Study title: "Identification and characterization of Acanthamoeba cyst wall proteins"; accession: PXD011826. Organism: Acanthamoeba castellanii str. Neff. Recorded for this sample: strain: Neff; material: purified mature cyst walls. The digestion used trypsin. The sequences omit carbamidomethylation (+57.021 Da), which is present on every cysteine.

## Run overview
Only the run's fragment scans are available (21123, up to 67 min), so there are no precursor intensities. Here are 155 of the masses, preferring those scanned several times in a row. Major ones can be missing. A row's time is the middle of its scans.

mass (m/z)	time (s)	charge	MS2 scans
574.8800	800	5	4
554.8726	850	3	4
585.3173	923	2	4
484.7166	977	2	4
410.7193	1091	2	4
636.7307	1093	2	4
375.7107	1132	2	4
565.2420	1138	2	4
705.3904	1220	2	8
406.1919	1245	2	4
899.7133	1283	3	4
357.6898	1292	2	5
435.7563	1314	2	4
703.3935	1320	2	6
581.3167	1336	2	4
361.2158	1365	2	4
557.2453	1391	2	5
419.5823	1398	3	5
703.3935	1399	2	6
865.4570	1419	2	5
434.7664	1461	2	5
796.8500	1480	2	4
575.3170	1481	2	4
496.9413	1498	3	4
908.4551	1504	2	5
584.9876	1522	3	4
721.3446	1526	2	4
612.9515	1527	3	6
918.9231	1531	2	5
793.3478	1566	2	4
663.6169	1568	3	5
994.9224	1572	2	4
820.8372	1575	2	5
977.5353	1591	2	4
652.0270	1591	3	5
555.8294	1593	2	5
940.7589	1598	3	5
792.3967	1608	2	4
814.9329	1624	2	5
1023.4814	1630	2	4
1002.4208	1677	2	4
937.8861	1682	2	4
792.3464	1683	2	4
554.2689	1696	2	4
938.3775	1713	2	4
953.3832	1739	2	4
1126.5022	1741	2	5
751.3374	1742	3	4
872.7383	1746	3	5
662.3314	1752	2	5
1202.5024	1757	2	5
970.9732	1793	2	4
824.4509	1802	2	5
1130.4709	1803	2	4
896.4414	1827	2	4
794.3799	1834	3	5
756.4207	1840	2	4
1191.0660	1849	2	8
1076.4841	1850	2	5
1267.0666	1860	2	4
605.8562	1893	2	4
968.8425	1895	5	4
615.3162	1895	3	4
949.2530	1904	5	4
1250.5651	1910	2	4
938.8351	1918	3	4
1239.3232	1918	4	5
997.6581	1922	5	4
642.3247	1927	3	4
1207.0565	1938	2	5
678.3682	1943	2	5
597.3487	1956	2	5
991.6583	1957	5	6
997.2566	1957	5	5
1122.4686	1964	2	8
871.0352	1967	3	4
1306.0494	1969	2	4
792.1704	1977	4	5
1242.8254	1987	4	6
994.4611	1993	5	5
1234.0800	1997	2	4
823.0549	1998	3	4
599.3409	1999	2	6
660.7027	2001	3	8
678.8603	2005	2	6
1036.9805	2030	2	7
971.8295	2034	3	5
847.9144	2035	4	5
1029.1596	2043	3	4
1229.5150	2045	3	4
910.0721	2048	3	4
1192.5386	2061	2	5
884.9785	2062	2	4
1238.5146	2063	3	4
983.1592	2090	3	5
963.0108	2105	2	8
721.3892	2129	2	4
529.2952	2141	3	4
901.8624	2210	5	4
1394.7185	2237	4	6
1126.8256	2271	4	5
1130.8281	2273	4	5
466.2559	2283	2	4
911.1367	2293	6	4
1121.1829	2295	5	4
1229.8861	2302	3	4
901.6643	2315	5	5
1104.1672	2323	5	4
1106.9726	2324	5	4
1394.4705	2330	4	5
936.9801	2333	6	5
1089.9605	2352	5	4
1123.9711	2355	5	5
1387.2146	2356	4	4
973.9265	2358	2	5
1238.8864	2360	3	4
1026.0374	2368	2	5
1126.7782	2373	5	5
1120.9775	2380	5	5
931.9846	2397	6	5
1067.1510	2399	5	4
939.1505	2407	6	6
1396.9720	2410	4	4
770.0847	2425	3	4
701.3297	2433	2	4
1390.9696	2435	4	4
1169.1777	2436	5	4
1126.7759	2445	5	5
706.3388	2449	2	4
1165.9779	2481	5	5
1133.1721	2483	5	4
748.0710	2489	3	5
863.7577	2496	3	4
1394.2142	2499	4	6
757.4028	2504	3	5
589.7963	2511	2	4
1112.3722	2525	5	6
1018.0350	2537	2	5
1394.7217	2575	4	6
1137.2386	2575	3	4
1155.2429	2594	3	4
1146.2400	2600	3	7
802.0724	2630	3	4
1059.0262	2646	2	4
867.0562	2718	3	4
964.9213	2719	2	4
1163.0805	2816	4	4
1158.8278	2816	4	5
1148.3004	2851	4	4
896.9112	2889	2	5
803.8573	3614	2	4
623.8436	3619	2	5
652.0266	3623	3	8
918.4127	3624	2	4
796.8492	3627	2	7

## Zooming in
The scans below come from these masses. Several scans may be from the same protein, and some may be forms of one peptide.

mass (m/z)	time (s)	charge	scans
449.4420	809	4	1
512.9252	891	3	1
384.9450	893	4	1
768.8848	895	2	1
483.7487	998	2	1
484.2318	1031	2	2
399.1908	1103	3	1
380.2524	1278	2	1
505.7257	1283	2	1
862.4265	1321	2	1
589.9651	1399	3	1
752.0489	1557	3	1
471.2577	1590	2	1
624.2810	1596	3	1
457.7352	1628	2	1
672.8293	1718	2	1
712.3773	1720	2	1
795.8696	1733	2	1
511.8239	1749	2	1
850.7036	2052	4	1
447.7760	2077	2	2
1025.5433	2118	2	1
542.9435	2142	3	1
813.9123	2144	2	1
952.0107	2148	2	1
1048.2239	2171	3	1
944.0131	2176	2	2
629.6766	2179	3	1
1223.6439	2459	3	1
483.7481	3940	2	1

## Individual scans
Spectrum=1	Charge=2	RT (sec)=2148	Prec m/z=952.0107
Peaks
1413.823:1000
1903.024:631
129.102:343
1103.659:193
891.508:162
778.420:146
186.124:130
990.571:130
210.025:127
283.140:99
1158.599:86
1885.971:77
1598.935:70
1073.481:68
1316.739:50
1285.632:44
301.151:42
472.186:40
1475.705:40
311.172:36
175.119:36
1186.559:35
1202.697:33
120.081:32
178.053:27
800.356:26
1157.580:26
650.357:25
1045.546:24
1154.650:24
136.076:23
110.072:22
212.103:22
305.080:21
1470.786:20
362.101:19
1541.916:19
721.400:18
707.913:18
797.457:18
Sequence: [Acetyl]-M[Oxidation]DGKPNVLVLGATGFIGR
Chance of being right: 99%
Source protein: NAD-dependent epimerase/dehydratase domain-containing protein (ACA1_208450, L8GYD3)
Fragment ions: y_1 +R 175.119, y_6 650.357, y_7 +A 721.400, y_8 +G 778.420, y_9 +L 891.508, y_10 +V 990.571, y_11 +L 1103.659, y_14 +PNV 1413.823, y_15 +K 1541.916, y_16 +G 1598.935, b_2 +[Acetyl]-M[Oxidation]D 305.080, b_3 +G 362.101, b_7 800.356, b_4-H2O 472.186, internal-GK 186.124, internal-PN 212.103, internal-DGK 301.151, internal-PNV 311.172, immonium F 120.081

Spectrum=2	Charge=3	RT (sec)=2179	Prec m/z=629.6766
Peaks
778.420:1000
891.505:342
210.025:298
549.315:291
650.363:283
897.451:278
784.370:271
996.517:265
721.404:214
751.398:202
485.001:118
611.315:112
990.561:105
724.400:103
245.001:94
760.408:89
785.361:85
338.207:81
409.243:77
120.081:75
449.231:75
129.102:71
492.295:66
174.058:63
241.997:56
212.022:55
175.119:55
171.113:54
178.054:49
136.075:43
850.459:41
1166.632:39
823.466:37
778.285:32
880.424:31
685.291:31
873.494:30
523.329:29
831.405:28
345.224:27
Against scan 1, the neutral mass is about 16.00 Da lighter. Recurring here: that scan's y_1, y_6, y_7, y_8, y_9 and y_10. Shifted by that mass: that scan's b_7 to 784.370.
Sequence: [Acetyl]-MDGKPNVLVLGATGFIGR
Chance of being right: 99%
Source protein: NAD-dependent epimerase/dehydratase domain-containing protein (ACA1_208450, L8GYD3)
Fragment ions: y_1 +R 175.119, y_3 +IG 345.224, y_4 +F 492.295, y_5 +G 549.315, y_6 +T 650.363, y_7 +A 721.404, y_8 +G 778.420, y_9 +L 891.505, y_10 +V 990.561, b_1 +[Acetyl]-M 174.058, b_6 685.291, b_7 +V 784.370, b_8 +L 897.451, b_8++ 449.231, b_9 +V 996.517, b_11 +LG 1166.632, y_8-H2O 760.408, y_9-H2O 873.494, b_8-NH3 880.424, internal-LG 171.113, immonium F 120.081

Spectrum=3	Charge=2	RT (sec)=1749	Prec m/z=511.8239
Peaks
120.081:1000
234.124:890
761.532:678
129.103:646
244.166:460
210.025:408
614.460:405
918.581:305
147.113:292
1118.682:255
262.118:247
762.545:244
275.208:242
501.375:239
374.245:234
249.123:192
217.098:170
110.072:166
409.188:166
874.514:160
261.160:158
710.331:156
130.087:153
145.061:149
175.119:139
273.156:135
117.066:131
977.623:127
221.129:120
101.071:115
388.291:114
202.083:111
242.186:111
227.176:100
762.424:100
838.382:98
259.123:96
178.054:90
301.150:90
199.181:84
Sequence: NFFILIKK
Chance of being right: 99%
Source protein: Uncharacterized protein (ACA1_393020, L8H2Q6)
Fragment ions: y_1 +K 147.113, y_2 +K 275.208, y_3 +I 388.291, y_4 +L 501.375, y_5 +I 614.460, y_6 +F 761.532, b_2 +NF 262.118, b_3 +F 409.188, y_1-H2O 129.103, y_1-NH3 130.087, a_2 234.124, internal-IL-CO 199.181, internal-IL 227.176, internal-IK 242.186, internal-FI 261.160, internal-FIL 374.245, immonium F 120.081

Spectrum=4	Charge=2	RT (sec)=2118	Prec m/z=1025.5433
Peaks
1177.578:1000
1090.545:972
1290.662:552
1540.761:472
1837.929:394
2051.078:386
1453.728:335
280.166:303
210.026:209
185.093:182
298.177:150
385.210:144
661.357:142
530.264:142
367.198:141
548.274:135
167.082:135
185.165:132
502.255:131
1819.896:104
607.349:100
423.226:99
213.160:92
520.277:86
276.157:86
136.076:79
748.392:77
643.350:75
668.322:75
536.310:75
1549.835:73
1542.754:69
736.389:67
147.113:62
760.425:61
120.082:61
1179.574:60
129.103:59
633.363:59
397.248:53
Sequence: VLPSLSYLSPQEEALFEK
Chance of being right: 99%
Source protein: NAD-dependent epimerase/dehydratase domain-containing protein (ACA1_208450, L8GYD3)
Fragment ions: y_1 +K 147.113, y_2 +E 276.157, y_3 +F 423.226, y_4 +L 536.310, y_5 +A 607.349, y_6 +E 736.389, y_9 +PQE 1090.545, y_10 +S 1177.578, y_11 +L 1290.662, y_12 +Y 1453.728, y_13 +S 1540.761, y_16 +PSL 1837.929, b_2 +VL 213.160, b_4 +PS 397.248, b_7 +LSY 760.425, y_1-H2O 129.103, a_2 185.165, internal-PS-H2O 167.082, internal-PS 185.093, internal-LPS-H2O 280.166, internal-LPS 298.177, internal-PSLS 385.210, internal-PSLSY 548.274, internal-PSLSYL 661.357, immonium F 120.082, immonium Y 136.076

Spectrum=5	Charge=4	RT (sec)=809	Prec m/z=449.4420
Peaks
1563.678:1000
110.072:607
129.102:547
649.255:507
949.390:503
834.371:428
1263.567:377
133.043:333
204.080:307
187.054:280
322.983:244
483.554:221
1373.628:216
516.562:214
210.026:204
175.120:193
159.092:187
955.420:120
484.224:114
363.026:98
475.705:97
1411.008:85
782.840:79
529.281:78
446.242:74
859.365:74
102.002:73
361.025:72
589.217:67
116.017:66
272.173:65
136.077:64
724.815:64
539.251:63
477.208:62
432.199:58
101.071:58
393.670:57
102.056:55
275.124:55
Sequence: CAN[Deamidated]GQWKDGKGCCPR
Chance of being right: 85%
Also possible: other - 15%
Source protein: Uncharacterized protein (ACA1_188370, L8GRT8)
Fragment ions: y_1 +R 175.120, y_2 +P 272.173, y_3 +C 432.199, y_5 +GC 649.255, y_7 +GK 834.371, y_8 +D 949.390, y_9++ +K 539.251, y_10 +W 1263.567, y_12+++ +GQ 483.554, y_13 +N[Deamidated] 1563.678, y_11-H2O 1373.628, a_1 133.043, a_2 204.080, immonium Q 101.071, immonium W 159.092

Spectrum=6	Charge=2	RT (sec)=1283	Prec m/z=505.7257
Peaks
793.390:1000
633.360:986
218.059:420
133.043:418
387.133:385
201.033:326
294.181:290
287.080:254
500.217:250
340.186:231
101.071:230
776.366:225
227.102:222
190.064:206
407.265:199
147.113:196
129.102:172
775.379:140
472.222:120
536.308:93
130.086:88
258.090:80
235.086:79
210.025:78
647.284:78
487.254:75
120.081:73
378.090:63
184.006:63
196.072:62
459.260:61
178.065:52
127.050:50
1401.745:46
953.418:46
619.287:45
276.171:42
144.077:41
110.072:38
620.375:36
Sequence: GCCPEIFK
Chance of being right: 99%
Source protein: Uncharacterized protein (ACA1_188370, L8GRT8)
Fragment ions: y_1 +K 147.113, y_2 +F 294.181, y_3 +I 407.265, y_4 +E 536.308, y_5 +P 633.360, y_6 +C 793.390, y_7 +C 953.418, b_2 +GC 218.059, b_3 +C 378.090, y_1-H2O 129.102, y_1-NH3 130.086, y_2-H2O 276.171, y_6-H2O 775.379, y_6-NH3 776.366, a_2 190.064, internal-PE 227.102, internal-CP 258.090, internal-PEI 340.186, internal-CPE 387.133, internal-PEIF 487.254, internal-CPEI 500.217, immonium F 120.081, immonium C(cam) 133.043

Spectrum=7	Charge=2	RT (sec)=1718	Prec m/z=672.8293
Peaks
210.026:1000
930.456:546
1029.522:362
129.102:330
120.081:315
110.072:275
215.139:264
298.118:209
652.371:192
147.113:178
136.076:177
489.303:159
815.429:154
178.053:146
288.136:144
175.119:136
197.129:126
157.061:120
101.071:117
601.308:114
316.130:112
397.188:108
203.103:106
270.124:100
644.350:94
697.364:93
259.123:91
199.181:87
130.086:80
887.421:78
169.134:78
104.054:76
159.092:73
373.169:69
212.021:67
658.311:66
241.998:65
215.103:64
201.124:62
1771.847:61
Sequence: EWVDYYTQLK
Chance of being right: 99%
Source protein: NAD-dependent epimerase/dehydratase domain-containing protein (ACA1_208450, L8GYD3)
Fragment ions: y_1 +K 147.113, y_4 +TQL 489.303, y_5 +Y 652.371, y_6 +Y 815.429, y_7 +D 930.456, y_8 +V 1029.522, b_2 +EW 316.130, y_1-H2O 129.102, y_1-NH3 130.086, b_2-H2O 298.118, b_3-H2O 397.188, a_2 288.136, immonium Q 101.071, immonium Y 136.076, immonium W 159.092

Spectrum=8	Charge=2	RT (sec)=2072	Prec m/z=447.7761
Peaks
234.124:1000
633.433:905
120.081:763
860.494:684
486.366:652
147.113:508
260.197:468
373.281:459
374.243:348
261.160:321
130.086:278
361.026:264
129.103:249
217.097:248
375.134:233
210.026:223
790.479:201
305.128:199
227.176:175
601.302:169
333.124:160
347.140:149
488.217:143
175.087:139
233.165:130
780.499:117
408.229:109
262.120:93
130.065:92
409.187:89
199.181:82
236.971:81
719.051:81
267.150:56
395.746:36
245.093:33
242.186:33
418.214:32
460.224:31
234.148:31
Relative to scan 3, the neutral mass is about 128.10 Da lighter. Recurring here: scan 3's b_2, b_3 and y_1. Shifted by that mass: scan 3's y_3 to 260.197 (y_2 here), y_4 to 373.281 (y_3 here), y_5 to 486.366 (y_4 here), y_6 to 633.433 (y_5 here).
Sequence: NFFILIK
Chance of being right: 99%
Source protein: Uncharacterized protein (ACA1_393020, L8H2Q6)
Fragment ions: y_1 +K 147.113, y_2 +I 260.197, y_3 +L 373.281, y_4 +I 486.366, y_5 +F 633.433, y_6 +F 780.499, b_2 +NF 262.120, b_3 +F 409.187, y_1-H2O 129.103, y_1-NH3 130.086, y_2-H2O 242.186, b_2-NH3 245.093, a_2 234.124, internal-IL-CO 199.181, internal-IL 227.176, internal-FI-CO 233.165, internal-FI 261.160, internal-FIL 374.243, internal-FFI 408.229, immonium F 120.081

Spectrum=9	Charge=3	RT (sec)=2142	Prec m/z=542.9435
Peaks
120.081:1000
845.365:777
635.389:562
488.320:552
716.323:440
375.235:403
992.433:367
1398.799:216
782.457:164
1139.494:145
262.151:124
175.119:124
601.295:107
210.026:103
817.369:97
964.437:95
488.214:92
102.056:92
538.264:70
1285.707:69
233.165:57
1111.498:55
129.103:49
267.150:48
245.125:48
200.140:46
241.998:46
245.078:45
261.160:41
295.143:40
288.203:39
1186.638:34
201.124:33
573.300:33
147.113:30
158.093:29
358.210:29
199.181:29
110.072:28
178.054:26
Sequence: DRDTLDEFFLLSR
Chance of being right: 99%
Source protein: Ankyrin repeat-containing protein (ACA1_149050, L8HDA1)
Fragment ions: y_1 +R 175.119, y_2 +S 262.151, y_3 +L 375.235, y_4 +L 488.320, y_5 +F 635.389, y_6 +F 782.457, b_4 488.214, b_5 +L 601.295, b_6 +D 716.323, b_7 +E 845.365, b_8 +F 992.433, b_9 +F 1139.494, y_1-NH3 158.093, y_2-NH3 245.125, y_3-NH3 358.210, a_5 573.300, a_7 817.369, a_8 964.437, internal-LS 201.124, internal-FL-CO 233.165, internal-DE 245.078, internal-FL 261.160, internal-FF-CO 267.150, internal-FF 295.143, immonium E 102.056, immonium F 120.081

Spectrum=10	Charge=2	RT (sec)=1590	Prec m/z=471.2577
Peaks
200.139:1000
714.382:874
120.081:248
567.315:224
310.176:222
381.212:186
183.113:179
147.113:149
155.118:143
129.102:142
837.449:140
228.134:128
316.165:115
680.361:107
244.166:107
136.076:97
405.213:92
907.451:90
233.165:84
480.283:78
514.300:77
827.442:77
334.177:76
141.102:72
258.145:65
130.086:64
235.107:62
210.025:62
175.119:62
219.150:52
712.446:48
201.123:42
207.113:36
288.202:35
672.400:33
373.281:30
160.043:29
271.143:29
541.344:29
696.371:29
Sequence: NIFSVAYK
Chance of being right: 98%
Source protein: 14-3-3 domain-containing protein (ACA1_258330, L8GF41)
Fragment ions: y_1 +K 147.113, y_2 +Y 310.176, y_3 +A 381.212, y_4 +V 480.283, y_5 +S 567.315, y_6 +F 714.382, b_2 +NI 228.134, y_1-H2O 129.102, y_1-NH3 130.086, y_6-H2O 696.371, a_2 200.139, internal-FS-CO 207.113, internal-FS 235.107, internal-SVA 258.145, internal-FSV-H2O 316.165, internal-FSV 334.177, internal-FSVA 405.213, immonium F 120.081, immonium Y 136.076

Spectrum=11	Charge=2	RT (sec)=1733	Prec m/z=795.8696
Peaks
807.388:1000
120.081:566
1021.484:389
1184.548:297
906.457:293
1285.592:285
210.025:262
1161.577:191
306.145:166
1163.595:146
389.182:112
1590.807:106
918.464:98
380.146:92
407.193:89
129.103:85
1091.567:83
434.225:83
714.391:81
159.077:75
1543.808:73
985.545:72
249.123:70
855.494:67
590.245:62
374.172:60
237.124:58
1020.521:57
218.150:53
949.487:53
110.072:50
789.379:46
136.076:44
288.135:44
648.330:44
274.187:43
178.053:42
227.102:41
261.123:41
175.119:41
Sequence: TGFTYDVPEFSEAK
Chance of being right: 99%
Source protein: NAD-dependent epimerase/dehydratase domain-containing protein (ACA1_208450, L8GYD3)
Fragment ions: y_2 +AK 218.150, y_4 +SE 434.225, y_7 +PEF 807.388, y_8 +V 906.457, y_9 +D 1021.484, y_10 +Y 1184.548, y_11 +T 1285.592, b_2 +TG 159.077, b_3 +F 306.145, b_4 +T 407.193, y_1-H2O 129.103, y_7-H2O 789.379, b_3-H2O 288.135, b_4-H2O 389.182, internal-PE 227.102, internal-FT 249.123, internal-PEF 374.172, internal-TYD 380.146, internal-PEFSE 590.245, immonium F 120.081, immonium Y 136.076

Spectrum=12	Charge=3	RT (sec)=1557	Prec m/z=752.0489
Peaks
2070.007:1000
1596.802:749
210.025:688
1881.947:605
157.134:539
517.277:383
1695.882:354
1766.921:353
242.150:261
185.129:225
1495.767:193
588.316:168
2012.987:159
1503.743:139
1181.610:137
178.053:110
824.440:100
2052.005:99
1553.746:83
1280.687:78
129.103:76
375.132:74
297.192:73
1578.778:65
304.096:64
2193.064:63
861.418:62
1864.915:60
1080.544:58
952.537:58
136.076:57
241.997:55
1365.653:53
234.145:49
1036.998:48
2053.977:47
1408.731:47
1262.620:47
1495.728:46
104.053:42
Sequence: ALGMDAVTSQVNDKHVAPWSK
Chance of being right: 99%
Source protein: NAD-dependent epimerase/dehydratase domain-containing protein (ACA1_208450, L8GYD3)
Fragment ions: y_2 +SK 234.145, y_4 +PW 517.277, y_5 +A 588.316, y_7 +HV 824.440, y_8 +K 952.537, y_10 +ND 1181.610, y_11 +V 1280.687, y_12 +Q 1408.731, y_13 +S 1495.767, y_14 +T 1596.802, y_15 +V 1695.882, y_16 +A 1766.921, y_17 +D 1881.947, y_18 +M 2012.987, y_19 +G 2070.007, b_2 +AL 185.129, b_3 +G 242.150, y_1-H2O 129.103, y_17-NH3 1864.915, y_19-H2O 2052.005, a_2 157.134, internal-GMD 304.096, internal-GMDA 375.132, immonium M 104.053

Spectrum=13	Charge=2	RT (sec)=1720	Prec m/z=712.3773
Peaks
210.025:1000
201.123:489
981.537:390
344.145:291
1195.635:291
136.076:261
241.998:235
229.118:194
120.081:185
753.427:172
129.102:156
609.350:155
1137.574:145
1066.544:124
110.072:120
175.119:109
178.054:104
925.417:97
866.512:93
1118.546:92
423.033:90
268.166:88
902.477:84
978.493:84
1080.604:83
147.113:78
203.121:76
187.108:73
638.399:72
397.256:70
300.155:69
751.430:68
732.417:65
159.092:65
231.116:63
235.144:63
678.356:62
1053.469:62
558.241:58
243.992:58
Sequence: DVDIDIDIQHLK
Chance of being right: 99%
Source protein: Uncharacterized protein (ACA1_393020, L8H2Q6)
Fragment ions: y_1 +K 147.113, y_3 +HL 397.256, y_5 +IQ 638.399, y_6 +D 753.427, y_7 +I 866.512, y_8 +D 981.537, b_5 558.241, y_1-H2O 129.102, a_2 187.108, immonium H 110.072

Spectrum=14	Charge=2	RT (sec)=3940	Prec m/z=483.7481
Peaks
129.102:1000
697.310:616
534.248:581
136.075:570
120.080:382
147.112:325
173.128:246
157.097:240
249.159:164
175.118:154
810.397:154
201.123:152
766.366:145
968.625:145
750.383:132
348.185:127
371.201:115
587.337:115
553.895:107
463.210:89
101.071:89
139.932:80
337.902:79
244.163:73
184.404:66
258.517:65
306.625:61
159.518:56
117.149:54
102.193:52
Sequence: GVLYADSNK
Chance of being right: 99%
Source protein: Uncharacterized protein (ACA1_188370, L8GRT8)
Fragment ions: y_1 +K 147.112, y_3 +SN 348.185, y_4 +D 463.210, y_5 +A 534.248, y_6 +Y 697.310, y_7 +L 810.397, b_2 +GV 157.097, a_2 129.102, immonium Y 136.075

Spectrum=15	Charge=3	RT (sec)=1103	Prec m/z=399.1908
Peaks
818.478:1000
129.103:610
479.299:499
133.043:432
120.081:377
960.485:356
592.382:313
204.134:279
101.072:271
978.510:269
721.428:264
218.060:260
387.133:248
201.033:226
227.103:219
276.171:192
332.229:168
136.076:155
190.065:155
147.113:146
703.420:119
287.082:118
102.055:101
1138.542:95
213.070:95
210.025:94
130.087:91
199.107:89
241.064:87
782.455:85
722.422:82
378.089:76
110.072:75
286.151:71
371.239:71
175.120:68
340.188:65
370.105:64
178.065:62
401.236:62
Relative to scan 6, the neutral mass is about 185.11 Da heavier. Shared peaks include that scan's b_2, b_3 and y_1. Shifted by that mass: scan 6's y_2 to 479.299 (y_4 here), y_3 to 592.382 (y_5 here), y_4 to 721.428 (y_6 here), y_5 to 818.478 (y_7 here), y_6 to 978.510 (y_8 here).
Sequence: GCCPEIFKGK
Chance of being right: 99%
Source protein: Uncharacterized protein (ACA1_188370, L8GRT8)
Fragment ions: y_1 +K 147.113, y_2 +G 204.134, y_3 +K 332.229, y_4 +F 479.299, y_5 +I 592.382, y_6 +E 721.428, y_7 +P 818.478, y_8 +C 978.510, y_9 +C 1138.542, b_2 +GC 218.060, b_3 +C 378.089, y_1-H2O 129.103, y_1-NH3 130.087, y_6-H2O 703.420, a_2 190.065, internal-PE-CO 199.107, internal-PE 227.103, internal-FK 276.171, internal-PEI 340.188, internal-CPE 387.133, immonium E 102.055, immonium F 120.081, immonium C(cam) 133.043

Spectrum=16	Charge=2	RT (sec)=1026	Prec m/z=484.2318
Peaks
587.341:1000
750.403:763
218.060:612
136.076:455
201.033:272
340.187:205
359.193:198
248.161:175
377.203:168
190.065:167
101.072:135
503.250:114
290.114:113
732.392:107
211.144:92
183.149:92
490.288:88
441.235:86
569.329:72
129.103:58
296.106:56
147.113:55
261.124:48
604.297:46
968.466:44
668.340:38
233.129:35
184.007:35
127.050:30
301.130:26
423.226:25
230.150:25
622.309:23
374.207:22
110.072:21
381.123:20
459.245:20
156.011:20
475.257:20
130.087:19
Sequence: unidentified

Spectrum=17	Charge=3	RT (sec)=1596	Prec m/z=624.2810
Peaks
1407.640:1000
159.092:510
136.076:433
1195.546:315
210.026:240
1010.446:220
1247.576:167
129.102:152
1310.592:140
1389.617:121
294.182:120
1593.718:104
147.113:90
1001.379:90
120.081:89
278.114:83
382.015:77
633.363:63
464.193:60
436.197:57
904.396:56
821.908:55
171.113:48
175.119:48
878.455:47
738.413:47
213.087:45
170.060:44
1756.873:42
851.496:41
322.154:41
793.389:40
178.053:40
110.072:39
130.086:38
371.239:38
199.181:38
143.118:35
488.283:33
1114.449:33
Against scan 6, the neutral mass is about 860.38 Da heavier. Shared peaks include scan 6's y_1, y_2, y_5 and y_6.
Sequence: GGYWPDGKGCCPEIFK
Chance of being right: 99%
Source protein: Uncharacterized protein (ACA1_188370, L8GRT8)
Fragment ions: y_1 +K 147.113, y_2 +F 294.182, y_5 +PEI 633.363, y_6 +C 793.389, y_8 +GC 1010.446, y_11 +DGK 1310.592, y_12 +P 1407.640, y_13 +W 1593.718, b_3 +GGY 278.114, b_4 +W 464.193, y_1-H2O 129.102, y_1-NH3 130.086, y_12-H2O 1389.617, a_4 436.197, internal-PD 213.087, immonium F 120.081, immonium Y 136.076, immonium W 159.092

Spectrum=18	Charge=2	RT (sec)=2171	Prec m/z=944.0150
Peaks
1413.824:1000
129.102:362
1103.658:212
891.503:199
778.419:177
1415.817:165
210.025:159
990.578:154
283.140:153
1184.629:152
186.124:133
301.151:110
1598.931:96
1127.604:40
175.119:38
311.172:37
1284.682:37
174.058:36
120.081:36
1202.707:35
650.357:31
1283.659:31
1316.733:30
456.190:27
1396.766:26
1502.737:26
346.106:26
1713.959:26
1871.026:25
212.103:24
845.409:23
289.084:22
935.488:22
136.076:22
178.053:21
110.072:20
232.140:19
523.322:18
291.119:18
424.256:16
Same neutral mass as scan 2, in a different charge state and at about the same time. Recurring here: that scan's b_1, y_1, y_6, y_8, y_9 and y_10.
Sequence: [Acetyl]-MDGKPNVLVLGATGFIGR
Chance of being right: 99%
Source protein: NAD-dependent epimerase/dehydratase domain-containing protein (ACA1_208450, L8GYD3)
Fragment ions: y_1 +R 175.119, y_2 +G 232.140, y_6 650.357, y_8 +GA 778.419, y_9 +L 891.503, y_10 +V 990.578, y_11 +L 1103.658, y_12 +V 1202.707, y_14 +PN 1413.824, y_16 +GK 1598.931, y_17 +D 1713.959, b_1 +[Acetyl]-M 174.058, b_2 +D 289.084, b_3 +G 346.106, b_4-H2O 456.190, parent-NH3++ 935.488, internal-GK 186.124, internal-PN 212.103, internal-DGK 301.151, internal-PNV 311.172, internal-PNVL 424.256, internal-PNVLV 523.322, immonium F 120.081

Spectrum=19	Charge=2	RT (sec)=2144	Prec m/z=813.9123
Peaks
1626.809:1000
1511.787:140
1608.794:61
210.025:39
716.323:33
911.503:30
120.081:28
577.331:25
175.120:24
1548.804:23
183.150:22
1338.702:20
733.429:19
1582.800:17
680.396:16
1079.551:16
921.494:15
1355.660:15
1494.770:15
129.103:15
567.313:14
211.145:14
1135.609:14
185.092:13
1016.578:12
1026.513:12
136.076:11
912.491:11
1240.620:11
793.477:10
Sequence: DRDTLDEFFLLSR
Chance of being right: 90%
Source protein: Ankyrin repeat-containing protein (ACA1_149050, L8HDA1)
Fragment ions: y_1 +R 175.120, y_7 911.503, y_8 +D 1026.513, y_12 1511.787, b_6 716.323, y_12-NH3 1494.770, parent 1626.809, immonium F 120.081

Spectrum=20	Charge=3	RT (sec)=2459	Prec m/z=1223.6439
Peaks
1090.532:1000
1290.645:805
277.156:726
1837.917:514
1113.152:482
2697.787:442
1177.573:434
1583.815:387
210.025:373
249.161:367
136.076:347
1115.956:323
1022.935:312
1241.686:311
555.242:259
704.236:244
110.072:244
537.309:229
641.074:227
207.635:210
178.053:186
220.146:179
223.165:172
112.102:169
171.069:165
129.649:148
Sequence: YLVENDLAAVTSVDKVLPSLSYLSPQEEALFEK with an M+1 precursor
Chance of being right: 60%
Also possible: other - 40%
Source protein: NAD-dependent epimerase/dehydratase domain-containing protein (ACA1_208450, L8GYD3), if the peptide is right
Fragment ions: y_9 1090.532, y_10 +S 1177.573, y_11 +L 1290.645, y_16 1837.917, b_2 +YL 277.156, a_2 249.161, internal-PQEEA 555.242, immonium Y 136.076

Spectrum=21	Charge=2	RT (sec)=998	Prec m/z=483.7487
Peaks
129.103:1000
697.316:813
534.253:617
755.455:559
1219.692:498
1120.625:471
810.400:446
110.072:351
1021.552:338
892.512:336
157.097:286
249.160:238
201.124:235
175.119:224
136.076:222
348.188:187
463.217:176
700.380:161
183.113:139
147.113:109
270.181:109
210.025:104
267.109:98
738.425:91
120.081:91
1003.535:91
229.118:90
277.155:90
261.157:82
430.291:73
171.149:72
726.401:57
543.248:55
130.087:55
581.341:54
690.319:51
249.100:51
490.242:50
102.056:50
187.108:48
Same precursor as scan 14, but 49 min earlier. The peaks in common include scan 14's b_2, y_1, y_3, y_4, y_5, y_6 and y_7.
Sequence: GVLYADSNK
Chance of being right: 99%
Source protein: Uncharacterized protein (ACA1_188370, L8GRT8)
Fragment ions: y_1 +K 147.113, y_2 +N 261.157, y_3 +S 348.188, y_4 +D 463.217, y_5 +A 534.253, y_6 +Y 697.316, y_7 +L 810.400, b_2 +GV 157.097, b_3 +L 270.181, y_1-NH3 130.087, a_2 129.103, internal-LY-CO 249.160, internal-LY 277.155, immonium Y 136.076

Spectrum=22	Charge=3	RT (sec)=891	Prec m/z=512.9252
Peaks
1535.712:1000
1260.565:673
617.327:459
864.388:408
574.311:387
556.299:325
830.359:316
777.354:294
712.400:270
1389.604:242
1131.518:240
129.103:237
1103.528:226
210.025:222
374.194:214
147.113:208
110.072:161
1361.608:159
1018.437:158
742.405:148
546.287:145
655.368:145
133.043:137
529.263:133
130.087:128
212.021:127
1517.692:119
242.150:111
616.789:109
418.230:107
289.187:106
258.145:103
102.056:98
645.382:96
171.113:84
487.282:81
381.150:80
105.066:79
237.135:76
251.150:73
Sequence: VHHLSVSCAQEAAK
Chance of being right: 99%
Source protein: NAD-dependent epimerase/dehydratase domain-containing protein (ACA1_208450, L8GYD3)
Fragment ions: y_1 +K 147.113, y_3 +AA 289.187, y_4 +E 418.230, y_5 +Q 546.287, y_6 +A 617.327, y_7 +C 777.354, y_8 +S 864.388, b_2 +VH 237.135, b_3 +H 374.194, b_4 +L 487.282, b_5 +S 574.311, y_1-H2O 129.103, y_1-NH3 130.087, y_5-NH3 529.263, b_5-H2O 556.299, b_6-H2O 655.368, b_7-H2O 742.405, internal-HL 251.150, immonium E 102.056, immonium H 110.072, immonium C(cam) 133.043

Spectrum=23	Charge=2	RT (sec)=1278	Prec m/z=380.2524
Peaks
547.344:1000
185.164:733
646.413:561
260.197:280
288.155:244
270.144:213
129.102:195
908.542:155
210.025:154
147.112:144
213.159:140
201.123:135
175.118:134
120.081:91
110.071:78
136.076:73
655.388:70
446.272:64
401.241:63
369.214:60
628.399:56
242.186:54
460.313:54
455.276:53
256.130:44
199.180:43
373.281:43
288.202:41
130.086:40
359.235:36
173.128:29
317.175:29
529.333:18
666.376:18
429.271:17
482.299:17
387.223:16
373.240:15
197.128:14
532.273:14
Sequence: IVSSILK
Chance of being right: 98%
Source protein: 14-3-3 domain-containing protein (ACA1_258330, L8GF41)
Fragment ions: y_1 +K 147.112, y_2 +L 260.197, y_3 +I 373.281, y_4 +S 460.313, y_5 +S 547.344, y_6 +V 646.413, b_2 +IV 213.159, b_4 +SS 387.223, y_1-H2O 129.102, y_1-NH3 130.086, y_2-H2O 242.186, y_5-H2O 529.333, y_6-H2O 628.399, b_4-H2O 369.214, b_5-H2O 482.299, a_2 185.164, internal-SI-CO 173.128, internal-SI 201.123, internal-SSI-H2O 270.144, internal-SSI 288.155, internal-SSIL 401.241

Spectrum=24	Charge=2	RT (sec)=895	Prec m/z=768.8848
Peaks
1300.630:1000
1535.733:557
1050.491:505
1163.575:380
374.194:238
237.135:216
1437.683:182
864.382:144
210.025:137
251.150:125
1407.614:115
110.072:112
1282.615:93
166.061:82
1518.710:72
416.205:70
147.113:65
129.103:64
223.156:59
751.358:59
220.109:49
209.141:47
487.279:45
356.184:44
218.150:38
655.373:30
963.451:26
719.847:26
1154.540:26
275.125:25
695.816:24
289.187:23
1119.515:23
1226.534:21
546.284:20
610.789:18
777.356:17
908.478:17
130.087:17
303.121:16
The same neutral mass as scan 22, at another charge and at about the same time. Shared peaks include scan 22's b_2, b_3, b_4, y_1, y_3, y_5, y_7 and y_8.
Sequence: VHHLSVSCAQEAAK
Chance of being right: 99%
Source protein: NAD-dependent epimerase/dehydratase domain-containing protein (ACA1_208450, L8GYD3)
Fragment ions: y_1 +K 147.113, y_2 +A 218.150, y_3 +A 289.187, y_5 +QE 546.284, y_7 +CA 777.356, y_8 +S 864.382, y_9 +V 963.451, y_10 +S 1050.491, y_11 +L 1163.575, y_12 +H 1300.630, y_13 +H 1437.683, b_2 +VH 237.135, b_3 +H 374.194, b_4 +L 487.279, y_1-H2O 129.103, y_1-NH3 130.087, y_12-H2O 1282.615, b_3-H2O 356.184, b_6-H2O 655.373, a_2 209.141, internal-HL-CO 223.156, internal-HL 251.150, internal-HH 275.125, immonium H 110.072

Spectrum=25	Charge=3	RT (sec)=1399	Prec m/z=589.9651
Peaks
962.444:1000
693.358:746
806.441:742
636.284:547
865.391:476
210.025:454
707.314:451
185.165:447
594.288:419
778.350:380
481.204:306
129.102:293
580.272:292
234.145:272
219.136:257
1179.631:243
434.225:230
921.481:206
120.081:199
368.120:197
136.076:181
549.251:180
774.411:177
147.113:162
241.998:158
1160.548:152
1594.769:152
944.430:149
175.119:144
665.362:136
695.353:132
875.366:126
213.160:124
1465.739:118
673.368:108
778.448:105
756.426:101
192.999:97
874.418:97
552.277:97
Sequence: VIDDHLLPSAASDAESK
Chance of being right: 99%
Source protein: 14-3-3 domain-containing protein (ACA1_258330, L8GF41)
Fragment ions: y_1 +K 147.113, y_2 +S 234.145, y_4 +AE 434.225, y_5 +D 549.251, y_6 +S 636.284, y_9 +SAA 865.391, y_10 +P 962.444, b_2 +VI 213.160, b_5 +DDH 580.272, b_6 +L 693.358, b_7 +L 806.441, y_1-H2O 129.102, y_10-H2O 944.430, a_2 185.165, a_5 552.277, a_6 665.362, a_7 778.448, internal-DDH 368.120, internal-IDDH 481.204

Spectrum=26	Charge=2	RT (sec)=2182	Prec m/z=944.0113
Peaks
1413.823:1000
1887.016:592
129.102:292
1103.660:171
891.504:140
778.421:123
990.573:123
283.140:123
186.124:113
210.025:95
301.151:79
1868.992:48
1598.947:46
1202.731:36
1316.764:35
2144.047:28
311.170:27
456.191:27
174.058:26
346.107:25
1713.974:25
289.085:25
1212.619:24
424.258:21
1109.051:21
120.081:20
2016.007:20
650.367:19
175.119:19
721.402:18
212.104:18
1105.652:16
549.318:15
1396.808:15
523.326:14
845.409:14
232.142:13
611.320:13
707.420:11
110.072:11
The same neutral mass as scan 2, at another charge and at about the same time. Recurring here: that scan's b_1, y_1, y_5, y_6, y_7, y_8, y_9 and y_10.
Sequence: [Acetyl]-MDGKPNVLVLGATGFIGR
Chance of being right: 99%
Source protein: NAD-dependent epimerase/dehydratase domain-containing protein (ACA1_208450, L8GYD3)
Fragment ions: y_1 +R 175.119, y_2 +G 232.142, y_5 +GFI 549.318, y_6 +T 650.367, y_7 +A 721.402, y_8 +G 778.421, y_9 +L 891.504, y_10 +V 990.573, y_11 +L 1103.660, y_12 +V 1202.731, y_13 +N 1316.764, y_14 +P 1413.823, y_14++ 707.420, y_16 +GK 1598.947, y_17 +D 1713.974, b_1 +[Acetyl]-M 174.058, b_2 +D 289.085, b_3 +G 346.107, y_14-NH3 1396.808, b_4-H2O 456.191, parent 1887.016, internal-GK 186.124, internal-PN 212.104, internal-DGK 301.151, internal-PNV 311.170, internal-PNVL 424.258, internal-PNVLV 523.326, immonium F 120.081

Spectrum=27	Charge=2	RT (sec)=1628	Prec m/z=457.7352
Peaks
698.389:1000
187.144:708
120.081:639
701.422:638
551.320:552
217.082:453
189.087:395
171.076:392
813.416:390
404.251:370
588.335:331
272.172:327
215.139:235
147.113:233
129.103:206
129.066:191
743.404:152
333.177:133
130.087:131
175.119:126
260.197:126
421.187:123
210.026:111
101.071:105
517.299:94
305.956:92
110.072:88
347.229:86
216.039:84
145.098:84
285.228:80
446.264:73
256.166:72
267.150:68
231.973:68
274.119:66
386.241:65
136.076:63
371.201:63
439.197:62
Sequence: TDFFGSIK
Chance of being right: 99%
Source protein: NAD-dependent epimerase/dehydratase domain-containing protein (ACA1_208450, L8GYD3)
Fragment ions: y_1 +K 147.113, y_2 +I 260.197, y_3 +S 347.229, y_4 +G 404.251, y_5 +F 551.320, y_6 +F 698.389, y_7 +D 813.416, b_2 +TD 217.082, y_1-H2O 129.103, y_1-NH3 130.087, y_4-H2O 386.241, a_2 189.087, internal-FFGS 439.197, immonium F 120.081

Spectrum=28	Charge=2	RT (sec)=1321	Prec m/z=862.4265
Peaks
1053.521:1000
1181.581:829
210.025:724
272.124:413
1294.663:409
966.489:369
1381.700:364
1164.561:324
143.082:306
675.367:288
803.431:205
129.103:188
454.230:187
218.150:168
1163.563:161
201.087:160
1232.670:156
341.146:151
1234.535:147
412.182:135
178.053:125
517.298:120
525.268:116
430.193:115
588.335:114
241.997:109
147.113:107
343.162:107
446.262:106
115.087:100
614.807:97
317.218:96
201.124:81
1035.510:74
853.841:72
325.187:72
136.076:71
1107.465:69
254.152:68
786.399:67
Sequence: AAEASLQSYQSAAEVAK
Chance of being right: 99%
Source protein: 14-3-3 domain-containing protein (ACA1_258330, L8GF41)
Fragment ions: y_1 +K 147.113, y_2 +A 218.150, y_3 +V 317.218, y_4 +E 446.262, y_5 +A 517.298, y_6 +A 588.335, y_7 +S 675.367, y_8 +Q 803.431, y_9 +Y 966.489, y_10 +S 1053.521, y_11 +Q 1181.581, y_12 +L 1294.663, y_13 +S 1381.700, b_2 +AA 143.082, b_3 +E 272.124, b_4 +A 343.162, b_5 +S 430.193, y_1-H2O 129.103, y_2-NH3 201.124, y_8-NH3 786.399, y_10-H2O 1035.510, y_11-H2O 1163.563, y_11-NH3 1164.561, b_5-H2O 412.182, b_6-H2O 525.268, a_2 115.087, internal-AE 201.087, immonium Y 136.076

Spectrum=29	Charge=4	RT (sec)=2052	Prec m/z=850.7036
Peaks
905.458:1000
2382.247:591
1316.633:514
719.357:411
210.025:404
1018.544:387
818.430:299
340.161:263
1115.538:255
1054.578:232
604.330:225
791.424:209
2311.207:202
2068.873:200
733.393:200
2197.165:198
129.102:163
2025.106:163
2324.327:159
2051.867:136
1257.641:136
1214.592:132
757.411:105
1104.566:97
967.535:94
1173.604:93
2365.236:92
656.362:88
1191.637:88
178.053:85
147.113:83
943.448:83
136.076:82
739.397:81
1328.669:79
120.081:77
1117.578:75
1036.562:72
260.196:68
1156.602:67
Sequence: EKGIEVTPLSPYLDKELLGNNALSVDGSAIEK
Chance of being right: 90%
Source protein: NAD-dependent epimerase/dehydratase domain-containing protein (ACA1_208450, L8GYD3)
Fragment ions: y_1 +K 147.113, y_6 604.330, y_7 +D 719.357, y_8 +V 818.430, y_9 +S 905.458, y_10 +L 1018.544, y_22++ 1173.604, b_6 656.362, b_7 +T 757.411, b_9 +PL 967.535, b_10 +S 1054.578, b_20 2197.165, b_21 +N 2311.207, b_22 +A 2382.247, b_22++ 1191.637, y_1-H2O 129.102, b_7-H2O 739.397, b_10-H2O 1036.562, b_22-NH3 2365.236, immonium Y 136.076

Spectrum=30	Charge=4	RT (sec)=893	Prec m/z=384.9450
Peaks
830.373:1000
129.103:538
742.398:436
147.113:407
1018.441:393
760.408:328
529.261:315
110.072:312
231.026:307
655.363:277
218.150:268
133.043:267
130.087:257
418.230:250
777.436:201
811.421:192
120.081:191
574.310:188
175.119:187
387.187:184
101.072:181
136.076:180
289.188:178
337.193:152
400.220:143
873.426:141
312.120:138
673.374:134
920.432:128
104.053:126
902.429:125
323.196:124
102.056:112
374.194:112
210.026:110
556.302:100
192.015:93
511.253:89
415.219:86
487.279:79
Same neutral mass as scan 22, in a different charge state and at about the same time. The peaks in common include scan 22's b_3, b_4, b_5, y_1, y_3 and y_4.
Sequence: VHHLSVSCAQEAAK
Chance of being right: 99%
Source protein: NAD-dependent epimerase/dehydratase domain-containing protein (ACA1_208450, L8GYD3)
Fragment ions: y_1 +K 147.113, y_2 +A 218.150, y_3 +A 289.188, y_4 +E 418.230, b_3 +VHH 374.194, b_4 +L 487.279, b_5 +S 574.310, b_6 +V 673.374, b_6++ 337.193, b_7 +S 760.408, b_8 +C 920.432, y_1-H2O 129.103, y_1-NH3 130.087, y_4-H2O 400.220, y_5-NH3 529.261, b_5-H2O 556.302, b_6-H2O 655.363, b_7-H2O 742.398, b_8-H2O 902.429, immonium Q 101.072, immonium E 102.056, immonium H 110.072, immonium C(cam) 133.043

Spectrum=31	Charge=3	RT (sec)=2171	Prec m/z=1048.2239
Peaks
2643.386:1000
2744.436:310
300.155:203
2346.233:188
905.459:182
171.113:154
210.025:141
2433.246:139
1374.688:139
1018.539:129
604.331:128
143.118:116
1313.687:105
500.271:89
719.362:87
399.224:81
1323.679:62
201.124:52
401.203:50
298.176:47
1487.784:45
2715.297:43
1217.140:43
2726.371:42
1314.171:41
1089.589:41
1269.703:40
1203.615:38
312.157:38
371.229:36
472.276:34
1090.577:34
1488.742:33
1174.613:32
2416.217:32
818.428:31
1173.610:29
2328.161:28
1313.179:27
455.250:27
Against scan 29, this peptide measures about 257.14 Da lighter. The peaks in common include scan 29's y_6, y_7, y_8, y_9, y_10 and y_22++. Moved by the same mass: scan 29's b_6 to 399.224 (b_4 here), b_7 to 500.271 (b_5 here).
Sequence: GIEVTPLSPYLDKELLGNNALSVDGSAIEK
Chance of being right: 99%
Source protein: NAD-dependent epimerase/dehydratase domain-containing protein (ACA1_208450, L8GYD3)
Fragment ions: y_6 604.331, y_7 +D 719.362, y_8 +V 818.428, y_9 +S 905.459, y_10 +L 1018.539, y_11 +A 1089.589, y_12 +N 1203.615, y_14 +GN 1374.688, y_15 +L 1487.784, y_22 2346.233, y_22++ 1173.610, y_23 +S 2433.246, y_23++ 1217.140, y_25 +PL 2643.386, y_26 +T 2744.436, b_2 +GI 171.113, b_3 +E 300.155, b_4 +V 399.224, b_5 +T 500.271, y_3-H2O 371.229, y_8-NH3++ 401.203, y_23-NH3 2416.217, y_25-H2O++ 1313.179, y_25-NH3++ 1313.687, a_2 143.118, a_5 472.276, internal-VT 201.124, internal-VTP 298.176

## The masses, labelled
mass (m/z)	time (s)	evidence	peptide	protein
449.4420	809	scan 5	CAN[Deamidated]GQWKDGKGCCPR	Uncharacterized protein (L8GRT8)
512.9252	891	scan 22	VHHLSVSCAQEAAK	NAD-dependent epimerase/dehydratase domain-containing protein (L8GYD3)
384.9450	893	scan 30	VHHLSVSCAQEAAK	NAD-dependent epimerase/dehydratase domain-containing protein (L8GYD3)
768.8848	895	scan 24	VHHLSVSCAQEAAK	NAD-dependent epimerase/dehydratase domain-containing protein (L8GYD3)
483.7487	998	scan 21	GVLYADSNK	Uncharacterized protein (L8GRT8)
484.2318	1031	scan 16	not assigned	-
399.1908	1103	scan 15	GCCPEIFKGK	Uncharacterized protein (L8GRT8)
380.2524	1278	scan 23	IVSSILK	14-3-3 domain-containing protein (L8GF41)
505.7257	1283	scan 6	GCCPEIFK	Uncharacterized protein (L8GRT8)
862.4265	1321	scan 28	AAEASLQSYQSAAEVAK	14-3-3 domain-containing protein (L8GF41)
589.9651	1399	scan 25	VIDDHLLPSAASDAESK	14-3-3 domain-containing protein (L8GF41)
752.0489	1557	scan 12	ALGMDAVTSQVNDKHVAPWSK	NAD-dependent epimerase/dehydratase domain-containing protein (L8GYD3)
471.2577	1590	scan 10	NIFSVAYK	14-3-3 domain-containing protein (L8GF41)
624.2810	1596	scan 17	GGYWPDGKGCCPEIFK	Uncharacterized protein (L8GRT8)
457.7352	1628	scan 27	TDFFGSIK	NAD-dependent epimerase/dehydratase domain-containing protein (L8GYD3)
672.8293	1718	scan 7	EWVDYYTQLK	NAD-dependent epimerase/dehydratase domain-containing protein (L8GYD3)
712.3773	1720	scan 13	DVDIDIDIQHLK	Uncharacterized protein (L8H2Q6)
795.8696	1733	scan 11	TGFTYDVPEFSEAK	NAD-dependent epimerase/dehydratase domain-containing protein (L8GYD3)
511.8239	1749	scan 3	NFFILIKK	Uncharacterized protein (L8H2Q6)
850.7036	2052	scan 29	EKGIEVTPLSPYLDKELLGNNALSVDGSAIEK	NAD-dependent epimerase/dehydratase domain-containing protein (L8GYD3)
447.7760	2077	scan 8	NFFILIK	Uncharacterized protein (L8H2Q6)
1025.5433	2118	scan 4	VLPSLSYLSPQEEALFEK	NAD-dependent epimerase/dehydratase domain-containing protein (L8GYD3)
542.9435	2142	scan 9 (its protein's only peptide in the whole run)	DRDTLDEFFLLSR	Ankyrin repeat-containing protein (L8HDA1) (rests on one peptide)
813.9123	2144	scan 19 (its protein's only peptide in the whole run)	DRDTLDEFFLLSR	Ankyrin repeat-containing protein (L8HDA1) (rests on one peptide)
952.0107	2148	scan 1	[Acetyl]-M[Oxidation]DGKPNVLVLGATGFIGR	NAD-dependent epimerase/dehydratase domain-containing protein (L8GYD3)
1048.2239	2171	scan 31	GIEVTPLSPYLDKELLGNNALSVDGSAIEK	NAD-dependent epimerase/dehydratase domain-containing protein (L8GYD3)
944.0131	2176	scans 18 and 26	[Acetyl]-MDGKPNVLVLGATGFIGR	NAD-dependent epimerase/dehydratase domain-containing protein (L8GYD3)
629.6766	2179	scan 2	[Acetyl]-MDGKPNVLVLGATGFIGR	NAD-dependent epimerase/dehydratase domain-containing protein (L8GYD3)
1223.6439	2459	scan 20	YLVENDLAAVTSVDKVLPSLSYLSPQEEALFEK with an M+1 precursor (uncertain)	NAD-dependent epimerase/dehydratase domain-containing protein (L8GYD3), if the peptide is right
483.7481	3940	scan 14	GVLYADSNK	Uncharacterized protein (L8GRT8)

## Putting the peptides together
- Scans 1, 2, 4, 7, 11, 12, 18, 22, 24, 26, 27, 29, 30 and 31: 9 peptides of NAD-dependent epimerase/dehydratase domain-containing protein (ACA1_208450, L8GYD3). These scans cover residues 1-18, 38-55, 103-116, 263-270, 276-296, 300-345 and 348-357 of its 365 residues. Scan 20 may belong here too.
- Scans 3, 8 and 13: 3 peptides of Uncharacterized protein (ACA1_393020, L8H2Q6). These scans cover residues 66-77 and 83-90 of its 92 residues.
- Scans 5, 6, 14, 15, 17 and 21: 5 peptides of Uncharacterized protein (ACA1_188370, L8GRT8). These scans cover residues 51-68, 515-529 and 553-561 of its 595 residues.
- Scans 10, 23, 25 and 28: 4 peptides of 14-3-3 domain-containing protein (ACA1_258330, L8GF41). These scans cover residues 47-54, 66-72, 109-125 and 151-167 of its 260 residues.